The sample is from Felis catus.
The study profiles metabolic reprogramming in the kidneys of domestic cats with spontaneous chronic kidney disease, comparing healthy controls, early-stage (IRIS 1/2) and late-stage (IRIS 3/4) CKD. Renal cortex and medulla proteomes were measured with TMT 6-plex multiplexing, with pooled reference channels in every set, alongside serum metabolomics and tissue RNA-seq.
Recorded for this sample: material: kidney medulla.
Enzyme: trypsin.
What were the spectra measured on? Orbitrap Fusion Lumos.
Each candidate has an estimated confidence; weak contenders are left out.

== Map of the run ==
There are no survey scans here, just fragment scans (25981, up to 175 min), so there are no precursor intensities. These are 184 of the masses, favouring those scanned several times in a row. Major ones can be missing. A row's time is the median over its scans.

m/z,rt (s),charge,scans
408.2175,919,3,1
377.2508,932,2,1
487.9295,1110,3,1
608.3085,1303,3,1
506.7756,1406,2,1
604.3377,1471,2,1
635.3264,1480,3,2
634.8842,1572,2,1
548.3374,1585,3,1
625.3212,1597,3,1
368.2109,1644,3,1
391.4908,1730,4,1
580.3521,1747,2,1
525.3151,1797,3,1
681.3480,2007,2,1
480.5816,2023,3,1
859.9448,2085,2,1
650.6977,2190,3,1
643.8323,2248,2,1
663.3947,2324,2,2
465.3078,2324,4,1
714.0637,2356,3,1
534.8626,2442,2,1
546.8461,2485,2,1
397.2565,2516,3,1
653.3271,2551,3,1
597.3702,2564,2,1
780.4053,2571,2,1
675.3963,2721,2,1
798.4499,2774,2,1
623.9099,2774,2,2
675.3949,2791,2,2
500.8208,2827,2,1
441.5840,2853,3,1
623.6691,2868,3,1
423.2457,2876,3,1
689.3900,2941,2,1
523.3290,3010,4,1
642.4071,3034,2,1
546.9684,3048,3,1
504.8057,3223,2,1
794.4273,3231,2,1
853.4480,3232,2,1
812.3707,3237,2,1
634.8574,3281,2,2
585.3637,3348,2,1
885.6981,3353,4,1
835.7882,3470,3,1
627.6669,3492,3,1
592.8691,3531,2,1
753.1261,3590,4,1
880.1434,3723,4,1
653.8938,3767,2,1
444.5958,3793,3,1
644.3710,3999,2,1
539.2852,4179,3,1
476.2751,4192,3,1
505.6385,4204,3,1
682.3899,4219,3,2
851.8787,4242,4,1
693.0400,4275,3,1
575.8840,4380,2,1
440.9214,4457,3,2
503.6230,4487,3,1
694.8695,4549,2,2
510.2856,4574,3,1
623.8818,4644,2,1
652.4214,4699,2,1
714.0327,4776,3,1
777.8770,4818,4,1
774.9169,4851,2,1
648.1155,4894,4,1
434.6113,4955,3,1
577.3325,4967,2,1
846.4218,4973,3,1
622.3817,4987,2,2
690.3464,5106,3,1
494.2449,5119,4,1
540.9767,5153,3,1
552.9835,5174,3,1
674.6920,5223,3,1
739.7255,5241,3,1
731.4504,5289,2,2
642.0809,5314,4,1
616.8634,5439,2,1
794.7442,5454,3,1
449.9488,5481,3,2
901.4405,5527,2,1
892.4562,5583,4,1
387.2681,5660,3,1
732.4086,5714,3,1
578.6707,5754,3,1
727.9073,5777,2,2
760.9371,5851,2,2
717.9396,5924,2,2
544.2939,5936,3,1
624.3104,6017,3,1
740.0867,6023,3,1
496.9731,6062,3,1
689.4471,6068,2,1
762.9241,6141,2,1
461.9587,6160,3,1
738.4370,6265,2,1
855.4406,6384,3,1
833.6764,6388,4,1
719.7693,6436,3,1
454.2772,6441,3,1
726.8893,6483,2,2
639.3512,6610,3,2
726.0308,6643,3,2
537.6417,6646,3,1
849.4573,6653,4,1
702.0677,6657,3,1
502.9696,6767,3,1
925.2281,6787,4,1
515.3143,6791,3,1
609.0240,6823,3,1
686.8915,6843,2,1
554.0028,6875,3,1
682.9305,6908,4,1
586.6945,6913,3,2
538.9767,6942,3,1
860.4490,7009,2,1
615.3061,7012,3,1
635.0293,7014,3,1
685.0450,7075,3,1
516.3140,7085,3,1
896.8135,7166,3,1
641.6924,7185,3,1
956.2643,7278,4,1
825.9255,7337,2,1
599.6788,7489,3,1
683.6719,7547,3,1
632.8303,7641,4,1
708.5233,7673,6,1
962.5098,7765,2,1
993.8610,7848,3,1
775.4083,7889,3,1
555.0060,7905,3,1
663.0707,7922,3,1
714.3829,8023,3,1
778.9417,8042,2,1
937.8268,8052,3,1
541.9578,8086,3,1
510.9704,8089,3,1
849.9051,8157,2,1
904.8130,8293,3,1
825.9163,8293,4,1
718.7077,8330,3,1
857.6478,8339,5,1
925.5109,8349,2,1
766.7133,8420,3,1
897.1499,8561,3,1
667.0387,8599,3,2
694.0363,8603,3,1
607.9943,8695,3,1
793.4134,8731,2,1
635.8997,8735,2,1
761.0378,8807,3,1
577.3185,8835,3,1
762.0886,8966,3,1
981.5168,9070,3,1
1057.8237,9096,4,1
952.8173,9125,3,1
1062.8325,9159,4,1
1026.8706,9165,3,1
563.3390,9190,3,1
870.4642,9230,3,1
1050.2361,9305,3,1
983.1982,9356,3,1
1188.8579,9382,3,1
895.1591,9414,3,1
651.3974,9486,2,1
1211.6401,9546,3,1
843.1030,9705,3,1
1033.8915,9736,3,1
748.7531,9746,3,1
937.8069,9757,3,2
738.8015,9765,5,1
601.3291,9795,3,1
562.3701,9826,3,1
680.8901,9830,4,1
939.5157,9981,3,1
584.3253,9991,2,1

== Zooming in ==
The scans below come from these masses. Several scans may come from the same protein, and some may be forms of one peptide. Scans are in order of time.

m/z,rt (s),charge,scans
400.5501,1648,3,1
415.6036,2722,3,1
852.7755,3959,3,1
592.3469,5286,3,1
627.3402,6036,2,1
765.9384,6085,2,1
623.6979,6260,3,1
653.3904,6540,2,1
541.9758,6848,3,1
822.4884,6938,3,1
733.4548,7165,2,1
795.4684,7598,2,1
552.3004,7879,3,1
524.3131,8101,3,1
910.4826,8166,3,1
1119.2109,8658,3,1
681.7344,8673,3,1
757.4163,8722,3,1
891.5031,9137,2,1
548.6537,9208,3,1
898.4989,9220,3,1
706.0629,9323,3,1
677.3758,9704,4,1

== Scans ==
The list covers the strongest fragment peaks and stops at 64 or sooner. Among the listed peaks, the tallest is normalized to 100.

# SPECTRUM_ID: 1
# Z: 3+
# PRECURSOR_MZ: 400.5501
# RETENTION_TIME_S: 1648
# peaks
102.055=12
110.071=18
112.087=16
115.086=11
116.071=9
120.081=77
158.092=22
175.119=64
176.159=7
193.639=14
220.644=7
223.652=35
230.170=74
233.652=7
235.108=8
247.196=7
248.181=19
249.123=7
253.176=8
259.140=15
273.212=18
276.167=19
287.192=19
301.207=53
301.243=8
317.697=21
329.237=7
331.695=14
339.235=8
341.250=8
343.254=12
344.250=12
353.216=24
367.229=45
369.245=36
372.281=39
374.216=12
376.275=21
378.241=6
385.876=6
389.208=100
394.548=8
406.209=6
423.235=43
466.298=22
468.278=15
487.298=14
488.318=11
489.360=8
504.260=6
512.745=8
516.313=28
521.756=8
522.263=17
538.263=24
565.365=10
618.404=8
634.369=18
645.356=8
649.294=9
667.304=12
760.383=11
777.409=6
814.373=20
Fragment annotation: 102.055: E immonium; 112.087: R-NH3 immonium; 120.081: F immonium; 158.092: y1-NH3+; 175.119: y1+; 193.639: b1++; 230.170: tag ion; 249.123: internal FT; 259.140: y2-NH3+; 276.167: y2+; 331.695: b3++; 389.208: b4++; 394.548: prec-H2O+++; 406.209: y3-NH3+; 423.235: y3+; 504.260: b6-H2O++; 516.313: b2-NH3+; 538.263: y4+; 645.356: b3-NH3+; 649.294: y5-H2O+; 667.304: y5+; 760.383: b4-NH3+; 777.409: b4+; 814.373: y6+
Call: (tmt)-RFEDFTR [very high]

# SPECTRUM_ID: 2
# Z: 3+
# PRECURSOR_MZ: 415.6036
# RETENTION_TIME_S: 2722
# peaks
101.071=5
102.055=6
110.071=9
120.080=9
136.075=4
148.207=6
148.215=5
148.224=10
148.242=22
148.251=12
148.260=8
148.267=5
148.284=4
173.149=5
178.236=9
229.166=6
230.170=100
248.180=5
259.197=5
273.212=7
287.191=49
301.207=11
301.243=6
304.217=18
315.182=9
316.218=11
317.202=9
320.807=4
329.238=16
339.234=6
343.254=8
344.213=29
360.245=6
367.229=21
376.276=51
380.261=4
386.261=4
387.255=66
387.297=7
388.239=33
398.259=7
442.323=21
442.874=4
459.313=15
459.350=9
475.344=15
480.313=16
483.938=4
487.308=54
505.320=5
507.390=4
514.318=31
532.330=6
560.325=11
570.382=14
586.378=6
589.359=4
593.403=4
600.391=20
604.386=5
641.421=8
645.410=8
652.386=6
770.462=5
Fragment annotation: 101.071: Q immonium; 102.055: E immonium; 230.170: tag ion; 301.243: a1+; 329.238: b1+; 376.276: y1+; 442.323: b2+; 475.344: y2+; 570.382: b3+; 586.378: y3-H2O+; 604.386: y3+; 641.421: b4+; 770.462: b5+
Call: (tmt)-VLQAEVK(tmt) [very high]

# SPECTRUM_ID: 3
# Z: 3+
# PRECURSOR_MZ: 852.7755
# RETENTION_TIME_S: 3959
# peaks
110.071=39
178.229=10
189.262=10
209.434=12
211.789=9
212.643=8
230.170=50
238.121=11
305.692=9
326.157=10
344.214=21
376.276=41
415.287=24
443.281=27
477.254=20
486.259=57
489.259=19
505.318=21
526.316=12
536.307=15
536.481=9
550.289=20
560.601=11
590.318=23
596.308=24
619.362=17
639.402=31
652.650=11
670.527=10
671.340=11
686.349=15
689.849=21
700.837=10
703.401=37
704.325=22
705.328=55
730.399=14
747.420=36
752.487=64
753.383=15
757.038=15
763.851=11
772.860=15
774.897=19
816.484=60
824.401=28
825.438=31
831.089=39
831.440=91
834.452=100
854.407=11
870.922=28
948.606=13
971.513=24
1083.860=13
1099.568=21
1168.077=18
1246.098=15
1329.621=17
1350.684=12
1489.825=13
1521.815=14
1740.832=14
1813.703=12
Fragment annotation: 110.071: H immonium; 230.170: tag ion; 344.214: b1+; 376.276: y1+; 415.287: a2+; 443.281: b2+; 477.254: y6-H2O++; 486.259: y6++; 505.318: y2+; 526.316: b3-CH4SO+; 550.289: y8++; 590.318: b3+; 619.362: y3+; 639.402: b4-CH4SO+; 700.837: y11++; 703.401: b4+; 730.399: y4-NH3+; 747.420: y4+; 752.487: b5-CH4SO+; 763.851: y13-H2O++; 772.860: y13++; 816.484: b5+; 831.440: prec-CH4SO+++; 834.452: y5+; 870.922: y15++; 948.606: b7-CH4SO+; 971.513: y6+; 1099.568: y8+; 1329.621: y10+; 1521.815: b14-CH4SO+; 1740.832: y15+
Call: (tmt)-NVM(ox)LLPVGSADDGAHSQNEK(tmt) [very high]

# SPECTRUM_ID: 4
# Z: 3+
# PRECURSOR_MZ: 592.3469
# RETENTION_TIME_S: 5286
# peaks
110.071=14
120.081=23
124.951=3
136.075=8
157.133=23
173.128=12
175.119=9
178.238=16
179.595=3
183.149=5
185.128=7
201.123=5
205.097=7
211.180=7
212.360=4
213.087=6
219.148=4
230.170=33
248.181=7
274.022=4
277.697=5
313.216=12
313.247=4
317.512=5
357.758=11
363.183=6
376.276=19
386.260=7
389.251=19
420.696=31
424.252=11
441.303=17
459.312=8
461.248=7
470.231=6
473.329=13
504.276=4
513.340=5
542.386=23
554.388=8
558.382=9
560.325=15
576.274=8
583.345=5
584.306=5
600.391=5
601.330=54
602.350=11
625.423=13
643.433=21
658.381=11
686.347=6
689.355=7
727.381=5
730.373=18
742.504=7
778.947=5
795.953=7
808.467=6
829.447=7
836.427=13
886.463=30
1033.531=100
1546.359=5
Fragment annotation: 120.081: F immonium; 157.133: a2+; 173.128: internal TV-CO; 175.119: y1+; 185.128: b2+; 201.123: internal TV; 205.097: internal FG; 213.087: internal PD; 230.170: tag ion; 313.216: b4-H2O++; 389.251: y3+; 441.303: internal K(tmt)T-H2O; 459.312: internal K(tmt)T; 504.276: y4+; 542.386: b3+; 558.382: internal K(tmt)TV; 584.306: y5-NH3+; 601.330: y5+; 625.423: b4-H2O+; 643.433: b4+; 730.373: y6+; 742.504: b5+; 795.953: y12++; 829.447: y7+; 886.463: y8+; 1033.531: y9+
Call: ALK(tmt)TVFGVEPDLTR [very high]

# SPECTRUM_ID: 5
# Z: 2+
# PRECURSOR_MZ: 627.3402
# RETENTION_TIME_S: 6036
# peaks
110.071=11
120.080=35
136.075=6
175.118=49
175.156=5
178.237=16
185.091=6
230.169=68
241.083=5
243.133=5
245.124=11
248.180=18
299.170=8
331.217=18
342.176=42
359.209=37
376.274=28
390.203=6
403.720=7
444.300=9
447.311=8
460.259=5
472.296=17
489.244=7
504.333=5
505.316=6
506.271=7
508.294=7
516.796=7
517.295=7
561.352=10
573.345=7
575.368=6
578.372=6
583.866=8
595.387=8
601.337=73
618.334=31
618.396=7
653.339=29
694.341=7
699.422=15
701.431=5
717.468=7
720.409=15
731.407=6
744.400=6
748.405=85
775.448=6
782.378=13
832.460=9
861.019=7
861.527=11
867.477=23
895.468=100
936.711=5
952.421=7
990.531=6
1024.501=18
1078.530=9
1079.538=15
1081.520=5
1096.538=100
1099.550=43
Fragment annotation: 120.080: F immonium; 175.118: y1+; 185.091: internal PS; 230.169: tag ion; 243.133: internal IE; 245.124: y2-NH3+; 331.217: a1+; 342.176: y3-NH3+; 359.209: b1+; 390.203: internal IEF; 444.300: a2+; 472.296: b2+; 489.244: y4-NH3+; 506.271: y4+; 573.345: a3+; 601.337: b3+; 618.334: prec-H2O++; 653.339: y5+; 720.409: a4+; 748.405: b4+; 782.378: y6+; 867.477: a5+; 895.468: b5+
Call: (tmt)-EIEFFPSR [very high]

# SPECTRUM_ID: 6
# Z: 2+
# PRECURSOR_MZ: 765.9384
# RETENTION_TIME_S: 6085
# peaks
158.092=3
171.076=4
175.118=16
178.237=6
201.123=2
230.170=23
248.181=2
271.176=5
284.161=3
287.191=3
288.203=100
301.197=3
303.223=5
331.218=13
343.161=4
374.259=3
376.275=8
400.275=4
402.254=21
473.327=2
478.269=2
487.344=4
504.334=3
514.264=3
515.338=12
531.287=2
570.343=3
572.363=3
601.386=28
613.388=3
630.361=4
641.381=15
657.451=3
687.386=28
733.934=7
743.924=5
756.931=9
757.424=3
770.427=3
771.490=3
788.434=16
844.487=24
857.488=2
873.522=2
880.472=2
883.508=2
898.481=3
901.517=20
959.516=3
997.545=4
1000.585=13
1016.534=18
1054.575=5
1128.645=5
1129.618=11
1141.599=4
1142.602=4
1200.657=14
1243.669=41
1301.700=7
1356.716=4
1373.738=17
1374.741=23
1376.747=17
Fragment annotation: 158.092: y1-NH3+; 175.118: y1+; 230.170: tag ion; 271.176: y2-NH3+; 288.203: y2+; 303.223: a1+; 331.218: b1+; 343.161: internal VQD; 374.259: a2+; 402.254: b2+; 487.344: a3+; 514.264: y4-NH3+; 515.338: b3+; 531.287: y4+; 572.363: b4+; 630.361: y5+; 687.386: b5+; 756.931: prec-H2O++; 757.424: prec-NH3++; 770.427: b6-H2O+; 788.434: b6+; 844.487: y7+; 873.522: a7+; 883.508: b7-H2O+; 901.517: b7+; 959.516: y8+; 1000.585: b8+; 1016.534: y9+; 1128.645: b9+; 1129.618: y10+; 1200.657: y11+; 1243.669: b10+
Call: (tmt)-TAIGDTLVQDIR [very high]

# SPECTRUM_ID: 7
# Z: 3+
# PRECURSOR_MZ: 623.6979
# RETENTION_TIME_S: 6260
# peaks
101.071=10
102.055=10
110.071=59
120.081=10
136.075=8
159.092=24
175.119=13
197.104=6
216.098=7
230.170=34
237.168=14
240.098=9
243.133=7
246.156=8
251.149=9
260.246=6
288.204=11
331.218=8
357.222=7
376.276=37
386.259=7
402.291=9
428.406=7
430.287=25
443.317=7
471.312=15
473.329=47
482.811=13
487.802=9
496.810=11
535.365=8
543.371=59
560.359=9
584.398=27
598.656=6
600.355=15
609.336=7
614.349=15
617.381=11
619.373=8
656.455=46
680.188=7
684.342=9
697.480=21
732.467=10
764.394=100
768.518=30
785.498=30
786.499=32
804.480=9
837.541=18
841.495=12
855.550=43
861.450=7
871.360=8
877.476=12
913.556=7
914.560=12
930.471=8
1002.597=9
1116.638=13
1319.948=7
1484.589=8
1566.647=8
Fragment annotation: 101.071: Q immonium; 102.055: E immonium; 110.071: H immonium; 136.075: Y immonium; 175.119: y1+; 230.170: tag ion; 288.204: y2+; 443.317: a2+; 471.312: b2+; 487.802: b7-H2O++; 496.810: b7++; 584.398: b3+; 697.480: b4+; 764.394: y6+; 768.518: b5+; 837.541: b6-H2O+; 855.550: b6+; 877.476: y7+
Call: (tmt)-QILIASHLPSYELR [very high]

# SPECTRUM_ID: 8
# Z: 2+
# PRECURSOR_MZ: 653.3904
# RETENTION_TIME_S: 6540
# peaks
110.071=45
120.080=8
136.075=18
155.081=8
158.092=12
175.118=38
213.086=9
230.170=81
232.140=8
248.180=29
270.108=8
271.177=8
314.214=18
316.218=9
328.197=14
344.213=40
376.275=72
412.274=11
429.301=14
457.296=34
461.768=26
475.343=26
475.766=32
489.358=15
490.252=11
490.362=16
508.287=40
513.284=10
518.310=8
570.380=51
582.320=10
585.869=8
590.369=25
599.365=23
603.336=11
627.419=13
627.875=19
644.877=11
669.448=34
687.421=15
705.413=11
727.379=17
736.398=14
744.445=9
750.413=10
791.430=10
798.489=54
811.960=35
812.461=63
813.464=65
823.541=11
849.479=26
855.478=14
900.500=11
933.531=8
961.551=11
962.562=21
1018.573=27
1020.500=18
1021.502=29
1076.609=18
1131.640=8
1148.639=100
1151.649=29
Fragment annotation: 136.075: Y immonium; 158.092: y1-NH3+; 175.118: y1+; 230.170: tag ion; 271.177: y2-NH3+; 316.218: a1+; 328.197: y3-NH3+; 344.213: b1+; 429.301: a2+; 457.296: b2+; 508.287: y4+; 570.380: b3+; 644.877: prec-NH3++; 669.448: b4+; 736.398: y6+; 798.489: b5+; 849.479: y7+; 961.551: b6+; 962.562: y8+; 1018.573: b7+
Call: (tmt)-NILVEYGLR [very high]

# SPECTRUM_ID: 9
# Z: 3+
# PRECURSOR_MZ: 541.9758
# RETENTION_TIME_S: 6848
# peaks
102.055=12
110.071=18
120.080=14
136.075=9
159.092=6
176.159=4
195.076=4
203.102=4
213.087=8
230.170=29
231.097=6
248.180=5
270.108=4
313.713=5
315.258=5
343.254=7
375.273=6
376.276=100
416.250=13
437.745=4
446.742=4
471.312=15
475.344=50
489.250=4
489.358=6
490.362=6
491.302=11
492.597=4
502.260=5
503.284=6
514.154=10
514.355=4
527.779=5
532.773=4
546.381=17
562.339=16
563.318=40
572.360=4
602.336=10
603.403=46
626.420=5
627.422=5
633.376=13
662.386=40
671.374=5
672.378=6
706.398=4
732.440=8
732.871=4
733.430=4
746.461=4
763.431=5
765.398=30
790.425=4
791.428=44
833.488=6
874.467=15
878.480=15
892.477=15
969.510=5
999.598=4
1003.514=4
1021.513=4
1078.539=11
Fragment annotation: 102.055: E immonium; 120.080: F immonium; 159.092: W immonium; 203.102: internal ET-CO; 213.087: internal ET-H2O; 230.170: tag ion; 231.097: internal ET; 376.276: y1+; 416.250: b1+; 475.344: y2+; 546.381: y3+; 563.318: b2+; 603.403: y4+; 662.386: b3+; 732.440: y5+; 763.431: a4+; 791.428: b4+; 833.488: y6+; 874.467: b5-H2O+; 892.477: b5+; 1003.514: b6-H2O+; 1021.513: b6+; 1078.539: b7+
Call: (tmt)-WFVETEGAVK(tmt) [very high]
Further peaks fit a co-eluting peptide: (tmt)-SGDLYILAADK(tmt) (3+), giving 489.250: b3+; 491.302: y2+; 562.339: y3+; 602.336: b4+; 633.376: y4+; 746.461: y5+; 765.398: b5+; 878.480: b6+

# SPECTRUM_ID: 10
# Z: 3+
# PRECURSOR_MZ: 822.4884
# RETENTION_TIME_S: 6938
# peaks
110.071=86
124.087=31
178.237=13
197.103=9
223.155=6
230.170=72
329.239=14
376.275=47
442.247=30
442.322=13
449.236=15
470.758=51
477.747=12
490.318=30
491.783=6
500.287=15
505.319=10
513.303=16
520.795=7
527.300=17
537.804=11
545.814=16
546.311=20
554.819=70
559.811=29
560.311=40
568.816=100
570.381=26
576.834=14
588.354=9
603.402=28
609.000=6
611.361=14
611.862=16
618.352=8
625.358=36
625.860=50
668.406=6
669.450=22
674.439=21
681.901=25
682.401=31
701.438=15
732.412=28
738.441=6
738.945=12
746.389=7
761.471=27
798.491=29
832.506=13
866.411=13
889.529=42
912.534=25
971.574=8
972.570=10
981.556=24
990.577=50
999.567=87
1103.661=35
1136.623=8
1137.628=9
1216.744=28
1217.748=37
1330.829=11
Fragment annotation: 110.071: H immonium; 230.170: tag ion; 329.239: b1+; 376.275: y1+; 442.322: b2+; 490.318: y2+; 559.811: b8-H2O++; 560.311: b8-H2O++ isotope; 568.816: b8++; 570.381: b3+; 603.402: y3+; 625.358: b9++; 625.860: b9++ isotope; 669.450: b4+; 674.439: y4+; 681.901: b10++; 682.401: b10++ isotope; 738.441: b11++; 761.471: y5+; 798.491: b5+; 832.506: y6+; 889.529: y7+; 912.534: b6+; 971.574: a7+; 972.570: y8-H2O+; 981.556: b7-H2O+; 990.577: y8+; 999.567: b7+; 1103.661: y9+; 1136.623: b8+; 1137.628: b8+ isotope; 1216.744: y10+; 1217.748: y10+ isotope
Call: (tmt)-VIQVENSHIILTGASALNK(tmt) [very high]

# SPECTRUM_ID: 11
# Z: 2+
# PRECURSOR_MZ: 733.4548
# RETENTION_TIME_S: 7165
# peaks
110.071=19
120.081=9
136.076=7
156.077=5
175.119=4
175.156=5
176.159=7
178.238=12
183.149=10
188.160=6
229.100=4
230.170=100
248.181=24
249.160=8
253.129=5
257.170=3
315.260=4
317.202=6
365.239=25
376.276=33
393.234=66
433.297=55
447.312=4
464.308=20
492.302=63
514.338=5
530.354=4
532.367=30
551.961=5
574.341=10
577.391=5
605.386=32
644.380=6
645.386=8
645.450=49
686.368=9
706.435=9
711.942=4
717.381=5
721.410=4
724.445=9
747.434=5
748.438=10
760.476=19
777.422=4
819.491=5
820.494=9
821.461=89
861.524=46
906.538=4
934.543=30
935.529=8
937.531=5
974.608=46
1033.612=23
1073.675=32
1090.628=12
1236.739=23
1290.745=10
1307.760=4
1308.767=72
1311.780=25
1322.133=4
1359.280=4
Fragment annotation: 136.076: Y immonium; 230.170: tag ion; 365.239: a1+; 376.276: y1+; 393.234: b1+; 433.297: y2+; 464.308: a2+; 492.302: b2+; 532.367: y3+; 577.391: a3+; 605.386: b3+; 645.450: y4+; 706.435: b4+; 724.445: prec-H2O++; 760.476: y5+; 821.461: b5+; 861.524: y6+; 934.543: b6+; 974.608: y7+; 1033.612: b7+; 1073.675: y8+; 1090.628: b8+
Call: (tmt)-YVITDIVGK(tmt) [very high]

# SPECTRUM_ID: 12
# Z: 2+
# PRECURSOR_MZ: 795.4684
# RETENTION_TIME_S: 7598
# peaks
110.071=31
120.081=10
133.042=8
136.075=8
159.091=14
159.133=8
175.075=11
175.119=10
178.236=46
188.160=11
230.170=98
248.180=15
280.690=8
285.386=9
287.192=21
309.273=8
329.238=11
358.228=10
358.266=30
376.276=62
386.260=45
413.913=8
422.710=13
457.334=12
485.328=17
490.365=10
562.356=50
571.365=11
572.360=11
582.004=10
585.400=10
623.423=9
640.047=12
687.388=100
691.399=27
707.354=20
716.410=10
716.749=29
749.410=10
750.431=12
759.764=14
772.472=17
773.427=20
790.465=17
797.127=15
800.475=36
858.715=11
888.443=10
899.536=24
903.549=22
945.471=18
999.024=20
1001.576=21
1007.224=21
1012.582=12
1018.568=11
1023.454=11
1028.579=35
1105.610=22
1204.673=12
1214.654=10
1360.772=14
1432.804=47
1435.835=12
Fragment annotation: 159.091: W immonium; 230.170: tag ion; 287.192: b1+; 358.266: a2+; 376.276: y1+; 386.260: b2+; 457.334: a3+; 485.328: b3+; 562.356: y2+; 572.360: b4+; 687.388: b5+; 691.399: y3+; 772.472: a6+; 790.465: y4+; 800.475: b6+; 899.536: b7+; 903.549: y5+; 1018.568: y6+; 1028.579: b8+; 1105.610: y7+; 1204.673: y8+; 1214.654: b9+
Call: (tmt)-GVVSDIVEWK(tmt) [very high]

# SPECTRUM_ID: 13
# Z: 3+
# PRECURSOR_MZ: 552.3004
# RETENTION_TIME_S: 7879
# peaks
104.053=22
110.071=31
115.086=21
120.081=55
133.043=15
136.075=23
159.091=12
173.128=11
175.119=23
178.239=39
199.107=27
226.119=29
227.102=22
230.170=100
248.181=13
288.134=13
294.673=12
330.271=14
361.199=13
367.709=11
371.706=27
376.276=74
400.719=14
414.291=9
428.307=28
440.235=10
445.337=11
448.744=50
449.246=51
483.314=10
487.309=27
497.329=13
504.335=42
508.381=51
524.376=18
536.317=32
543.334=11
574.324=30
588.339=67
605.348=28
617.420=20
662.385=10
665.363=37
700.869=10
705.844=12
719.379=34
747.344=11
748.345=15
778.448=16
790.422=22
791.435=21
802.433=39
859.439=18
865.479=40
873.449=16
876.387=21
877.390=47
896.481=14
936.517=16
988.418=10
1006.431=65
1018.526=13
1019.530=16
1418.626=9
Fragment annotation: 104.053: M immonium; 133.043: C(cam) immonium; 136.075: Y immonium; 175.119: y1+; 230.170: tag ion; 428.307: b2+; 536.317: y4+; 588.339: b3+; 665.363: y5+; 719.379: b4+; 778.448: y6+; 790.422: b5+; 859.439: b6-H2O+; 865.479: y7+; 936.517: y8+
Call: (tmt)-VVC(cam)MASLEVYVR [very high]

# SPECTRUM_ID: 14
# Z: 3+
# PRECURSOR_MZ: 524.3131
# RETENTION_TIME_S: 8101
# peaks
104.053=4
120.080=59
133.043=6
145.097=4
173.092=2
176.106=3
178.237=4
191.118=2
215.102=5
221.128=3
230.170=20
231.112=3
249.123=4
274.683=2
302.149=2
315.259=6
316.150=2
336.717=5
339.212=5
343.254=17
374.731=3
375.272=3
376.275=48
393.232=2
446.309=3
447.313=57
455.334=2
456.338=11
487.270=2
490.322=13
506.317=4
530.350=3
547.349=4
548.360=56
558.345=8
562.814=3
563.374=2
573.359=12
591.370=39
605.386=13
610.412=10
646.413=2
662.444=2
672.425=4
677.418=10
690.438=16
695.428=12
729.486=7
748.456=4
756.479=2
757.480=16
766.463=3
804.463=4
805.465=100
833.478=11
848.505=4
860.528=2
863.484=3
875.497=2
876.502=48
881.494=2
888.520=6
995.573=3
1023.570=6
Fragment annotation: 120.080: F immonium; 145.097: internal TA-CO; 173.092: internal TA; 215.102: internal VD; 221.128: internal FT-CO; 230.170: tag ion; 231.112: internal FT-H2O; 249.123: internal FT; 274.683: y3++; 315.259: a1+; 316.150: internal TVD; 339.212: y4-H2O++; 343.254: b1+; 374.731: y5-H2O++; 376.275: y1+; 447.313: y2+; 490.322: b2+; 530.350: y3-H2O+; 548.360: y3+; 563.374: a3+; 573.359: b3-H2O+; 591.370: b3+; 662.444: a4+; 672.425: b4-H2O+; 677.418: y4-H2O+; 690.438: b4+; 695.428: y4+; 748.456: y5-H2O+; 766.463: y5+; 805.465: b5+; 848.505: a6+; 863.484: y6-H2O+; 876.502: b6+; 881.494: y6+; 995.573: a7+; 1023.570: b7+
Call: (tmt)-IFTVDAFTAK(tmt) [very high]

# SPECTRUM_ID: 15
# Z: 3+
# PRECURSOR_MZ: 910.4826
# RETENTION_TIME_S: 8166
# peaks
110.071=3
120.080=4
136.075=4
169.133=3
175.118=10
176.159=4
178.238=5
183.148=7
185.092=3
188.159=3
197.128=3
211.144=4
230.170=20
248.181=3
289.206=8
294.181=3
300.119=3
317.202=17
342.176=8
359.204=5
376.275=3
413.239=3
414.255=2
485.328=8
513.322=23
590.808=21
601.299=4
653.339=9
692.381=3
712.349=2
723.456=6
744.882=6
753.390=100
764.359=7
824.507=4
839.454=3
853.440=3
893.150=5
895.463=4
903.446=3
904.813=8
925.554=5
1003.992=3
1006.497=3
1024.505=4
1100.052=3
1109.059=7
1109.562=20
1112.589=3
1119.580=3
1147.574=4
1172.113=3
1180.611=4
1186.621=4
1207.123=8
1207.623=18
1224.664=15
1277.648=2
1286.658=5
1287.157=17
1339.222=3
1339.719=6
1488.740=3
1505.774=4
Fragment annotation: 120.080: F immonium; 169.133: internal PV-CO; 175.118: y1+; 183.148: internal PI-CO; 185.092: internal PS; 197.128: internal PV; 211.144: internal PI; 230.170: tag ion; 289.206: a1+; 294.181: internal PVP; 300.119: internal PSD; 317.202: b1+; 342.176: y3-NH3+; 359.204: y3+; 413.239: internal PITT; 414.255: b2+; 485.328: a3+; 513.322: b3+; 590.808: y9++; 653.339: y5+; 723.456: b5+; 744.882: y12-NH3++; 753.390: y12++; 824.507: b6+; 895.463: y7+; 904.813: prec-NH3+++; 925.554: b7+; 1003.992: y17++; 1006.497: y8-H2O+; 1024.505: y8+; 1100.052: y19-H2O++; 1109.059: y19++; 1112.589: b18++; 1180.611: y9+; 1207.123: y21++; 1207.623: y21++ isotope; 1224.664: b10+; 1488.740: y12-NH3+; 1505.774: y12+
Call: (tmt)-SPVPITTPSDPIDREIEFFPSR [very high]

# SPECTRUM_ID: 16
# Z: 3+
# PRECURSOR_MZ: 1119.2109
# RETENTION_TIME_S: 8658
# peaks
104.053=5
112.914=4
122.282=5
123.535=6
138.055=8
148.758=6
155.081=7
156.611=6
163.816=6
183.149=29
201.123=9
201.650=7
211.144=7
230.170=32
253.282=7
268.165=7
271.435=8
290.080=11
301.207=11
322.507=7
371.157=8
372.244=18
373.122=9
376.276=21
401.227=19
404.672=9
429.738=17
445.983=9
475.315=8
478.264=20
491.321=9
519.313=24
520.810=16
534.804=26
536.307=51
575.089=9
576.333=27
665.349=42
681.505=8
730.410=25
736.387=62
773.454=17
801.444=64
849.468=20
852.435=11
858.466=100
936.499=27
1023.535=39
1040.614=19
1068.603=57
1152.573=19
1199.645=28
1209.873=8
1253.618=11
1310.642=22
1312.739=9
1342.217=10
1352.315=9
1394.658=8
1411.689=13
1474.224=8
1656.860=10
Fragment annotation: 104.053: M immonium; 155.081: internal GP; 183.149: internal PI-CO; 201.123: internal SL; 211.144: internal PI; 230.170: tag ion; 268.165: internal GPI; 290.080: internal EC(cam); 301.207: b1+; 372.244: b2+; 376.276: y1+; 491.321: a3+; 519.313: b3+; 536.307: y2+; 576.333: b4+; 665.349: y3+; 730.410: b6+; 736.387: y4+; 773.454: a7+; 801.444: b7+; 849.468: y5+; 858.466: b8+; 936.499: y6+; 1023.535: y7+; 1040.614: a10+; 1068.603: b10+; 1152.573: y8+; 1199.645: b11+; 1253.618: y9+; 1310.642: y10+; 1312.739: b12+; 1394.658: y11-NH3+; 1411.689: y11+
Call: (tmt)-AAFGPGAGPIMLDEVEC(cam)TGTESSLAEC(cam)K(tmt) [very high]

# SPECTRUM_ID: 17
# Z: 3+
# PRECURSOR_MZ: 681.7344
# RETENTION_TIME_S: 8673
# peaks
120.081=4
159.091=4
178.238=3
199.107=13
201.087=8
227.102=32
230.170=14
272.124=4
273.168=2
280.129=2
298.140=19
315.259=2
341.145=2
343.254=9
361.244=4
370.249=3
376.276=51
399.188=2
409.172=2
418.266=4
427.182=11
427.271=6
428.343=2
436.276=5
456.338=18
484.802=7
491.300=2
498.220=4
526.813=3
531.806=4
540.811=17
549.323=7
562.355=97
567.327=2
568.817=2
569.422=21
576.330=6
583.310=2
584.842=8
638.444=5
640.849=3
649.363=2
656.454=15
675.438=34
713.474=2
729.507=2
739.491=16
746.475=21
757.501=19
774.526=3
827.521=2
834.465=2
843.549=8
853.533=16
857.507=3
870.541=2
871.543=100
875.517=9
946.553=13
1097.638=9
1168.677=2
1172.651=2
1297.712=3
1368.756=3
Fragment annotation: 159.091: W immonium; 199.107: internal PE-CO; 201.087: internal EA; 227.102: internal PE; 230.170: tag ion; 272.124: internal AEA; 273.168: y2-NH3++; 280.129: internal PEA-H2O; 298.140: internal PEA; 315.259: a1+; 341.145: internal NPE; 343.254: b1+; 376.276: y1+; 427.182: internal PEAE; 428.343: a2+; 456.338: b2+; 498.220: internal PEAEA; 562.355: y2+; 569.422: b3+; 638.444: b4-H2O+; 656.454: b4+; 675.438: y3+; 729.507: a5+; 739.491: b5-H2O+; 746.475: y4+; 757.501: b5+; 843.549: a6+; 853.533: b6-H2O+; 857.507: y5-H2O+; 871.543: b6+; 875.517: y5+; 946.553: y6+; 1097.638: b8+; 1168.677: b9+; 1172.651: y8+; 1297.712: b10+; 1368.756: b11+
Call: (tmt)-LILSTNPEAEALWK(tmt) [very high]

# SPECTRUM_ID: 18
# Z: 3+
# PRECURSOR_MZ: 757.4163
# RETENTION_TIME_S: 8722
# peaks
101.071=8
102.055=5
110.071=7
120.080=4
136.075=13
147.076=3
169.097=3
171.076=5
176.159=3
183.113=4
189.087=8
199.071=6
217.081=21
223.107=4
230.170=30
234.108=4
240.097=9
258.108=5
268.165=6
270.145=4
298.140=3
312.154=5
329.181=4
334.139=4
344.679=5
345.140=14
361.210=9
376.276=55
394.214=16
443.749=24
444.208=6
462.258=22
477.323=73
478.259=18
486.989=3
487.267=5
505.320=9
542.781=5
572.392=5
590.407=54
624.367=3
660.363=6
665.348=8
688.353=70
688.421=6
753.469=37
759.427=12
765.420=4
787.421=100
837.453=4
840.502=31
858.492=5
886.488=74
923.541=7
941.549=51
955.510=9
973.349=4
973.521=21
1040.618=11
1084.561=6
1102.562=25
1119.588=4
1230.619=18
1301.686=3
Fragment annotation: 101.071: Q immonium; 102.055: E immonium; 136.075: Y immonium; 171.076: internal TS-H2O; 189.087: internal TS; 199.071: internal SE-H2O; 217.081: internal SE; 230.170: tag ion; 240.097: internal EQ-H2O; 258.108: internal EQ; 329.181: internal QVT; 345.140: internal SEQ; 361.210: b1+; 376.276: y1+; 444.208: internal VSEQ; 462.258: b2+; 477.323: y2+; 572.392: y3-H2O+; 590.407: y3+; 688.353: b4+; 753.469: y4+; 759.427: a5+; 787.421: b5+; 840.502: y5+; 858.492: a6+; 886.488: b6+; 923.541: y6-H2O+; 941.549: y6+; 955.510: y15++; 973.521: b7+; 1040.618: y7+; 1084.561: b8-H2O+; 1102.562: b8+; 1230.619: b9+
Call: (tmt)-MTPEVVSEQVTSYLTK(tmt) [very high]

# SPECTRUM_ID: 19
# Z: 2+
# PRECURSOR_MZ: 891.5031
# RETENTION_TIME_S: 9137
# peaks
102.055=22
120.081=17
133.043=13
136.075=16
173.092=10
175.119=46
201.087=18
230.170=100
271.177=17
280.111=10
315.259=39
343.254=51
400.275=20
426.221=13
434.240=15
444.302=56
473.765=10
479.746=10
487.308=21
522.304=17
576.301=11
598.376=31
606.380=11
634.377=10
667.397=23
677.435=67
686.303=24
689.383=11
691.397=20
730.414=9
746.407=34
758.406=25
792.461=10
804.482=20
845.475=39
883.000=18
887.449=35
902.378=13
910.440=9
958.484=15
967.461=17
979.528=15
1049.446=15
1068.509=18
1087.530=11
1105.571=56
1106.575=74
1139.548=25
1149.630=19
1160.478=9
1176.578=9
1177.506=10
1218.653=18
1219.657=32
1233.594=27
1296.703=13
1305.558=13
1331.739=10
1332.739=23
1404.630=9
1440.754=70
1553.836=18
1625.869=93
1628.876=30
Fragment annotation: 102.055: E immonium; 120.081: F immonium; 136.075: Y immonium; 175.119: y1+; 230.170: tag ion; 271.177: y2-NH3+; 315.259: a1+; 343.254: b1+; 400.275: b2+; 434.240: y3-NH3+; 487.308: b3+; 606.380: a4+; 634.377: b4+; 677.435: y5+; 691.397: b5+; 792.461: y6+; 804.482: b6+; 1105.571: b9+; 1106.575: b9+ isotope; 1218.653: b10+; 1331.739: b11+
Call: (tmt)-IGSFGLGEDLLYLR [very high]

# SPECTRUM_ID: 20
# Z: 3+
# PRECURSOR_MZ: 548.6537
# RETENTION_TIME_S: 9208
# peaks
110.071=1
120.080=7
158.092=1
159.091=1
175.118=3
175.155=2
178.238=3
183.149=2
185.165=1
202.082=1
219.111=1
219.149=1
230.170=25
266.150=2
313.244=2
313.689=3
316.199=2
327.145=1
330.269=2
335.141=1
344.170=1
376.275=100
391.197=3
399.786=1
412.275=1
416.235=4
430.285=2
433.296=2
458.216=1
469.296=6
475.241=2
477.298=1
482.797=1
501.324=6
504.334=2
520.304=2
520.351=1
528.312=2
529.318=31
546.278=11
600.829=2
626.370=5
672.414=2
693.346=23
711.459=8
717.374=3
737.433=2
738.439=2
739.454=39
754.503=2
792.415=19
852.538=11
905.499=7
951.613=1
Fragment annotation: 120.080: F immonium; 158.092: y1-NH3+; 159.091: W immonium; 175.118: y1+; 219.111: internal FA; 230.170: tag ion; 344.170: y2-NH3+; 416.235: b2+; 458.216: y3-NH3+; 475.241: y3+; 501.324: a3+; 529.318: b3+; 546.278: y4+; 626.370: b4+; 693.346: y5+; 711.459: a5+; 739.454: b5+; 792.415: y6+; 852.538: b6+; 905.499: y7+; 951.613: b7+
Call: (tmt)-EGLPLIVFANWR [very high]

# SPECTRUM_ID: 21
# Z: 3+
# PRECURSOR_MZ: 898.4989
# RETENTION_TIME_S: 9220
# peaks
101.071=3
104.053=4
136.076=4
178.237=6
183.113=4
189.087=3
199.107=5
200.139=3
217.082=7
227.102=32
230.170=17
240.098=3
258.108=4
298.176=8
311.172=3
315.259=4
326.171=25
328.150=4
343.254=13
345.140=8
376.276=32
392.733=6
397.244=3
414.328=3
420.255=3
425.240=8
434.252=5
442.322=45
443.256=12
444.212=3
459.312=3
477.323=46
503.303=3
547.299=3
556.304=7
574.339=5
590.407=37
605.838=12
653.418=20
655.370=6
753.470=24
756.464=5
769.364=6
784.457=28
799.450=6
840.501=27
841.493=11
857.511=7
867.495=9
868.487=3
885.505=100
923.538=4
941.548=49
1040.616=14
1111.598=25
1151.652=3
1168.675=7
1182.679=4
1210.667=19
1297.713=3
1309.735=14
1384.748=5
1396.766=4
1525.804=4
Against scan 18, this peptide measures about 423.25 Da heavier. The peaks in common include scan 18's y1+, y2+, y3+, y4+, y5+, y6+ and y7+. Moved by the same mass: scan 18's b1+ to 784.457 (b5+ here), b2+ to 885.505 (b6+ here), b4+ to 1111.598 (b8+ here), b5+ to 1210.667 (b9+ here), b6+ to 1309.735 (b10+ here).
Fragment annotation: 101.071: Q immonium; 104.053: M immonium; 136.076: Y immonium; 189.087: internal TS; 199.107: internal TP; 217.082: internal SE; 227.102: internal PE; 230.170: tag ion; 240.098: internal EQ-H2O; 258.108: internal EQ; 311.172: internal VPN; 315.259: a1+; 326.171: internal PEV; 328.150: internal TPE; 343.254: b1+; 345.140: internal SEQ; 376.276: y1+; 414.328: a2+; 425.240: internal PEVV; 442.322: b2+; 459.312: y2-H2O+; 477.323: y2+; 590.407: y3+; 653.418: b4+; 753.470: y4+; 756.464: a5+; 784.457: b5+; 840.501: y5+; 857.511: a6+; 867.495: b6-H2O+; 885.505: b6+; 923.538: y6-H2O+; 941.548: y6+; 1040.616: y7+; 1111.598: b8+; 1151.652: y8-NH3+; 1168.675: y8+; 1182.679: a9+; 1210.667: b9+; 1297.713: y9+; 1309.735: b10+; 1384.748: y10+; 1396.766: b11+; 1525.804: b12+
Call: (tmt)-LVPNMTPEVVSEQVTSYLTK(tmt) [very high]

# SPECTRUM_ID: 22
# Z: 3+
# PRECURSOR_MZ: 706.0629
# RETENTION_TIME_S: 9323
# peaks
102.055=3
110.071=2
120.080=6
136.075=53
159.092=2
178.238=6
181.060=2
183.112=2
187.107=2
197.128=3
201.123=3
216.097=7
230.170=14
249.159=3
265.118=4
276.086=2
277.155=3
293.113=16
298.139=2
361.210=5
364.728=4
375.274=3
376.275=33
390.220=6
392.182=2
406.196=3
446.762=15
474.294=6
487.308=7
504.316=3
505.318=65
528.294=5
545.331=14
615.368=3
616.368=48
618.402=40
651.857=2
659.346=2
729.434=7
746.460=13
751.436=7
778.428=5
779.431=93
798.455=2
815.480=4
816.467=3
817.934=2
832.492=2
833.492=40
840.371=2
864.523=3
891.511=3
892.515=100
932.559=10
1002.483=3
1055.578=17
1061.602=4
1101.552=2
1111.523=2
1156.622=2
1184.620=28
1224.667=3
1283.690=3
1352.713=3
Fragment annotation: 102.055: E immonium; 136.075: Y immonium; 187.107: internal VS; 216.097: internal SQ; 230.170: tag ion; 249.159: internal YL-CO; 265.118: internal YE-CO; 277.155: internal YL; 293.113: internal YE; 361.210: b1+; 364.728: y4-H2O++; 376.275: y1+; 392.182: internal YEV; 406.196: internal LYE; 474.294: b2+; 487.308: y2-H2O+; 505.318: y2+; 545.331: b3+; 616.368: b4+; 618.402: y3+; 729.434: y4-NH3+; 746.460: y4+; 751.436: a5+; 779.431: b5+; 815.480: y5-H2O+; 816.467: y5-NH3+; 833.492: y5+; 864.523: a6+; 892.515: b6+; 932.559: y6+; 1055.578: b7+; 1061.602: y7+; 1156.622: a8+; 1184.620: b8+; 1224.667: y8+; 1283.690: b9+; 1352.713: b10-H2O+
Call: (tmt)-MLAAYLYEVSQLEK(tmt) [very high]

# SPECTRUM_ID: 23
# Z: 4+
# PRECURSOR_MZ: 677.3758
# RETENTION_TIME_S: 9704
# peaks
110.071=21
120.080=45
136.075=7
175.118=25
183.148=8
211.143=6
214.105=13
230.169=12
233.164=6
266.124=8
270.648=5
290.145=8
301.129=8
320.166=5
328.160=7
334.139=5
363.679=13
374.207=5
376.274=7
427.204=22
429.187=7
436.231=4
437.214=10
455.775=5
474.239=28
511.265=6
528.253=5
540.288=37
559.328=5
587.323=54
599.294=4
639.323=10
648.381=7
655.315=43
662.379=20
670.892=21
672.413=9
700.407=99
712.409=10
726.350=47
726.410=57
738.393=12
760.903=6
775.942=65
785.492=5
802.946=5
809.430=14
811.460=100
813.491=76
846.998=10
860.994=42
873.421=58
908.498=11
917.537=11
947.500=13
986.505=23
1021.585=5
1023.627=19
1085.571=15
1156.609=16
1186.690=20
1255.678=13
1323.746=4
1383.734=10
Fragment annotation: 110.071: H immonium; 120.080: F immonium; 136.075: Y immonium; 175.118: y1+; 183.148: internal LP-CO; 211.143: internal LP; 214.105: y3++; 230.169: tag ion; 266.124: internal HQ; 270.648: y4++; 290.145: y2+; 301.129: internal YH; 328.160: y5++; 334.139: internal FAD; 363.679: y6++; 374.207: internal PIY; 427.204: y3+; 429.187: internal YHQ; 436.231: internal HQVA; 437.214: y7++; 474.239: b2+; 511.265: internal PIYH; 528.253: internal YHQV; 540.288: y4+; 559.328: a3+; 587.323: b3+; 639.323: internal PIYHQ; 655.315: y5+; 662.379: b9++; 672.413: a4+; 700.407: b4+; 726.350: y6+; 726.410: b10++; 738.393: internal PIYHQV; 760.903: y13++; 775.942: b11++; 785.492: a5+; 802.946: b12-NH3++; 811.460: b12++; 813.491: b5+; 860.994: b13++; 873.421: y7+; 917.537: b14++; 947.500: y16++; 986.505: y8+; 1023.627: b7+; 1085.571: y9+; 1156.609: y10+; 1186.690: b8+; 1255.678: y11+; 1323.746: b9+; 1383.734: y12+
Call: (tmt)-EDLLLPIYHQVAVLFADLHDR [very high]

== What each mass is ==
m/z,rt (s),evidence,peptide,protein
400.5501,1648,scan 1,(tmt)-RFEDFTR,ACACB
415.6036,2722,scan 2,(tmt)-VLQAEVK(tmt),ACACB
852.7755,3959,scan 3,(tmt)-NVM(ox)LLPVGSADDGAHSQNEK(tmt),CNDP2
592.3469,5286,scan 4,ALK(tmt)TVFGVEPDLTR,CNDP2
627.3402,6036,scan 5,(tmt)-EIEFFPSR,ACACB
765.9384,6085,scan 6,(tmt)-TAIGDTLVQDIR,PBLD
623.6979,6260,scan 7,(tmt)-QILIASHLPSYELR,ACACB
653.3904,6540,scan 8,(tmt)-NILVEYGLR,ACACB
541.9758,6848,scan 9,(tmt)-WFVETEGAVK(tmt),ACACB
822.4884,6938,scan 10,(tmt)-VIQVENSHIILTGASALNK(tmt),ACACB
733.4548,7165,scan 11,(tmt)-YVITDIVGK(tmt),ACACB
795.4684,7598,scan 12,(tmt)-GVVSDIVEWK(tmt),ACACB
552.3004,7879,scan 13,(tmt)-VVC(cam)MASLEVYVR,ACACB
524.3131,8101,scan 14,(tmt)-IFTVDAFTAK(tmt),PBLD
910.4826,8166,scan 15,(tmt)-SPVPITTPSDPIDREIEFFPSR,ACACB
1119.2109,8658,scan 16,(tmt)-AAFGPGAGPIMLDEVEC(cam)TGTESSLAEC(cam)K(tmt),LGALS3BP
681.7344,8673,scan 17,(tmt)-LILSTNPEAEALWK(tmt),LGALS3BP
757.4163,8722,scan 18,(tmt)-MTPEVVSEQVTSYLTK(tmt),CNDP2
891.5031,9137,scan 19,(tmt)-IGSFGLGEDLLYLR,ACACB
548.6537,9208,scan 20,(tmt)-EGLPLIVFANWR,ACACB
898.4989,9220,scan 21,(tmt)-LVPNMTPEVVSEQVTSYLTK(tmt),CNDP2
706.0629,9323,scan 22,(tmt)-MLAAYLYEVSQLEK(tmt),CNDP2
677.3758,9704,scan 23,(tmt)-EDLLLPIYHQVAVLFADLHDR,ACACB

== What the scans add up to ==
- Scans 1, 2, 5, 7, 8, 9, 10, 11, 12, 13, 15, 19, 20 and 23: 14 peptides of acetyl-CoA carboxylase (ACACB, A0ABI8AE72). These scans cover residues 1224-1237, 1285-1296, 1372-1378, 1449-1457, 1625-1631, 1797-1810, 1889-1897, 1947-1965, 2017-2038, 2145-2156, 2281-2301, 2309-2318 and 2360-2369 of its 2456 residues.
- Scans 3, 4, 18, 21 and 22: 5 peptides of Cytosolic non-specific dipeptidase (CNDP2, A0ABI7X4T6). These scans cover residues 344-363, 400-413, 431-450 and 462-475 of its 475 residues.
- Scans 6 and 14: 2 peptides of Phenazine biosynthesis like protein domain containing (PBLD, A0ABI7ZBV2). These scans cover residues 5-14 and 142-153 of its 288 residues.
- Scans 16 and 17: 2 peptides of Galectin-3-binding protein (LGALS3BP, A0ABI7Y9R3). These scans cover residues 77-104 and 176-189 of its 562 residues.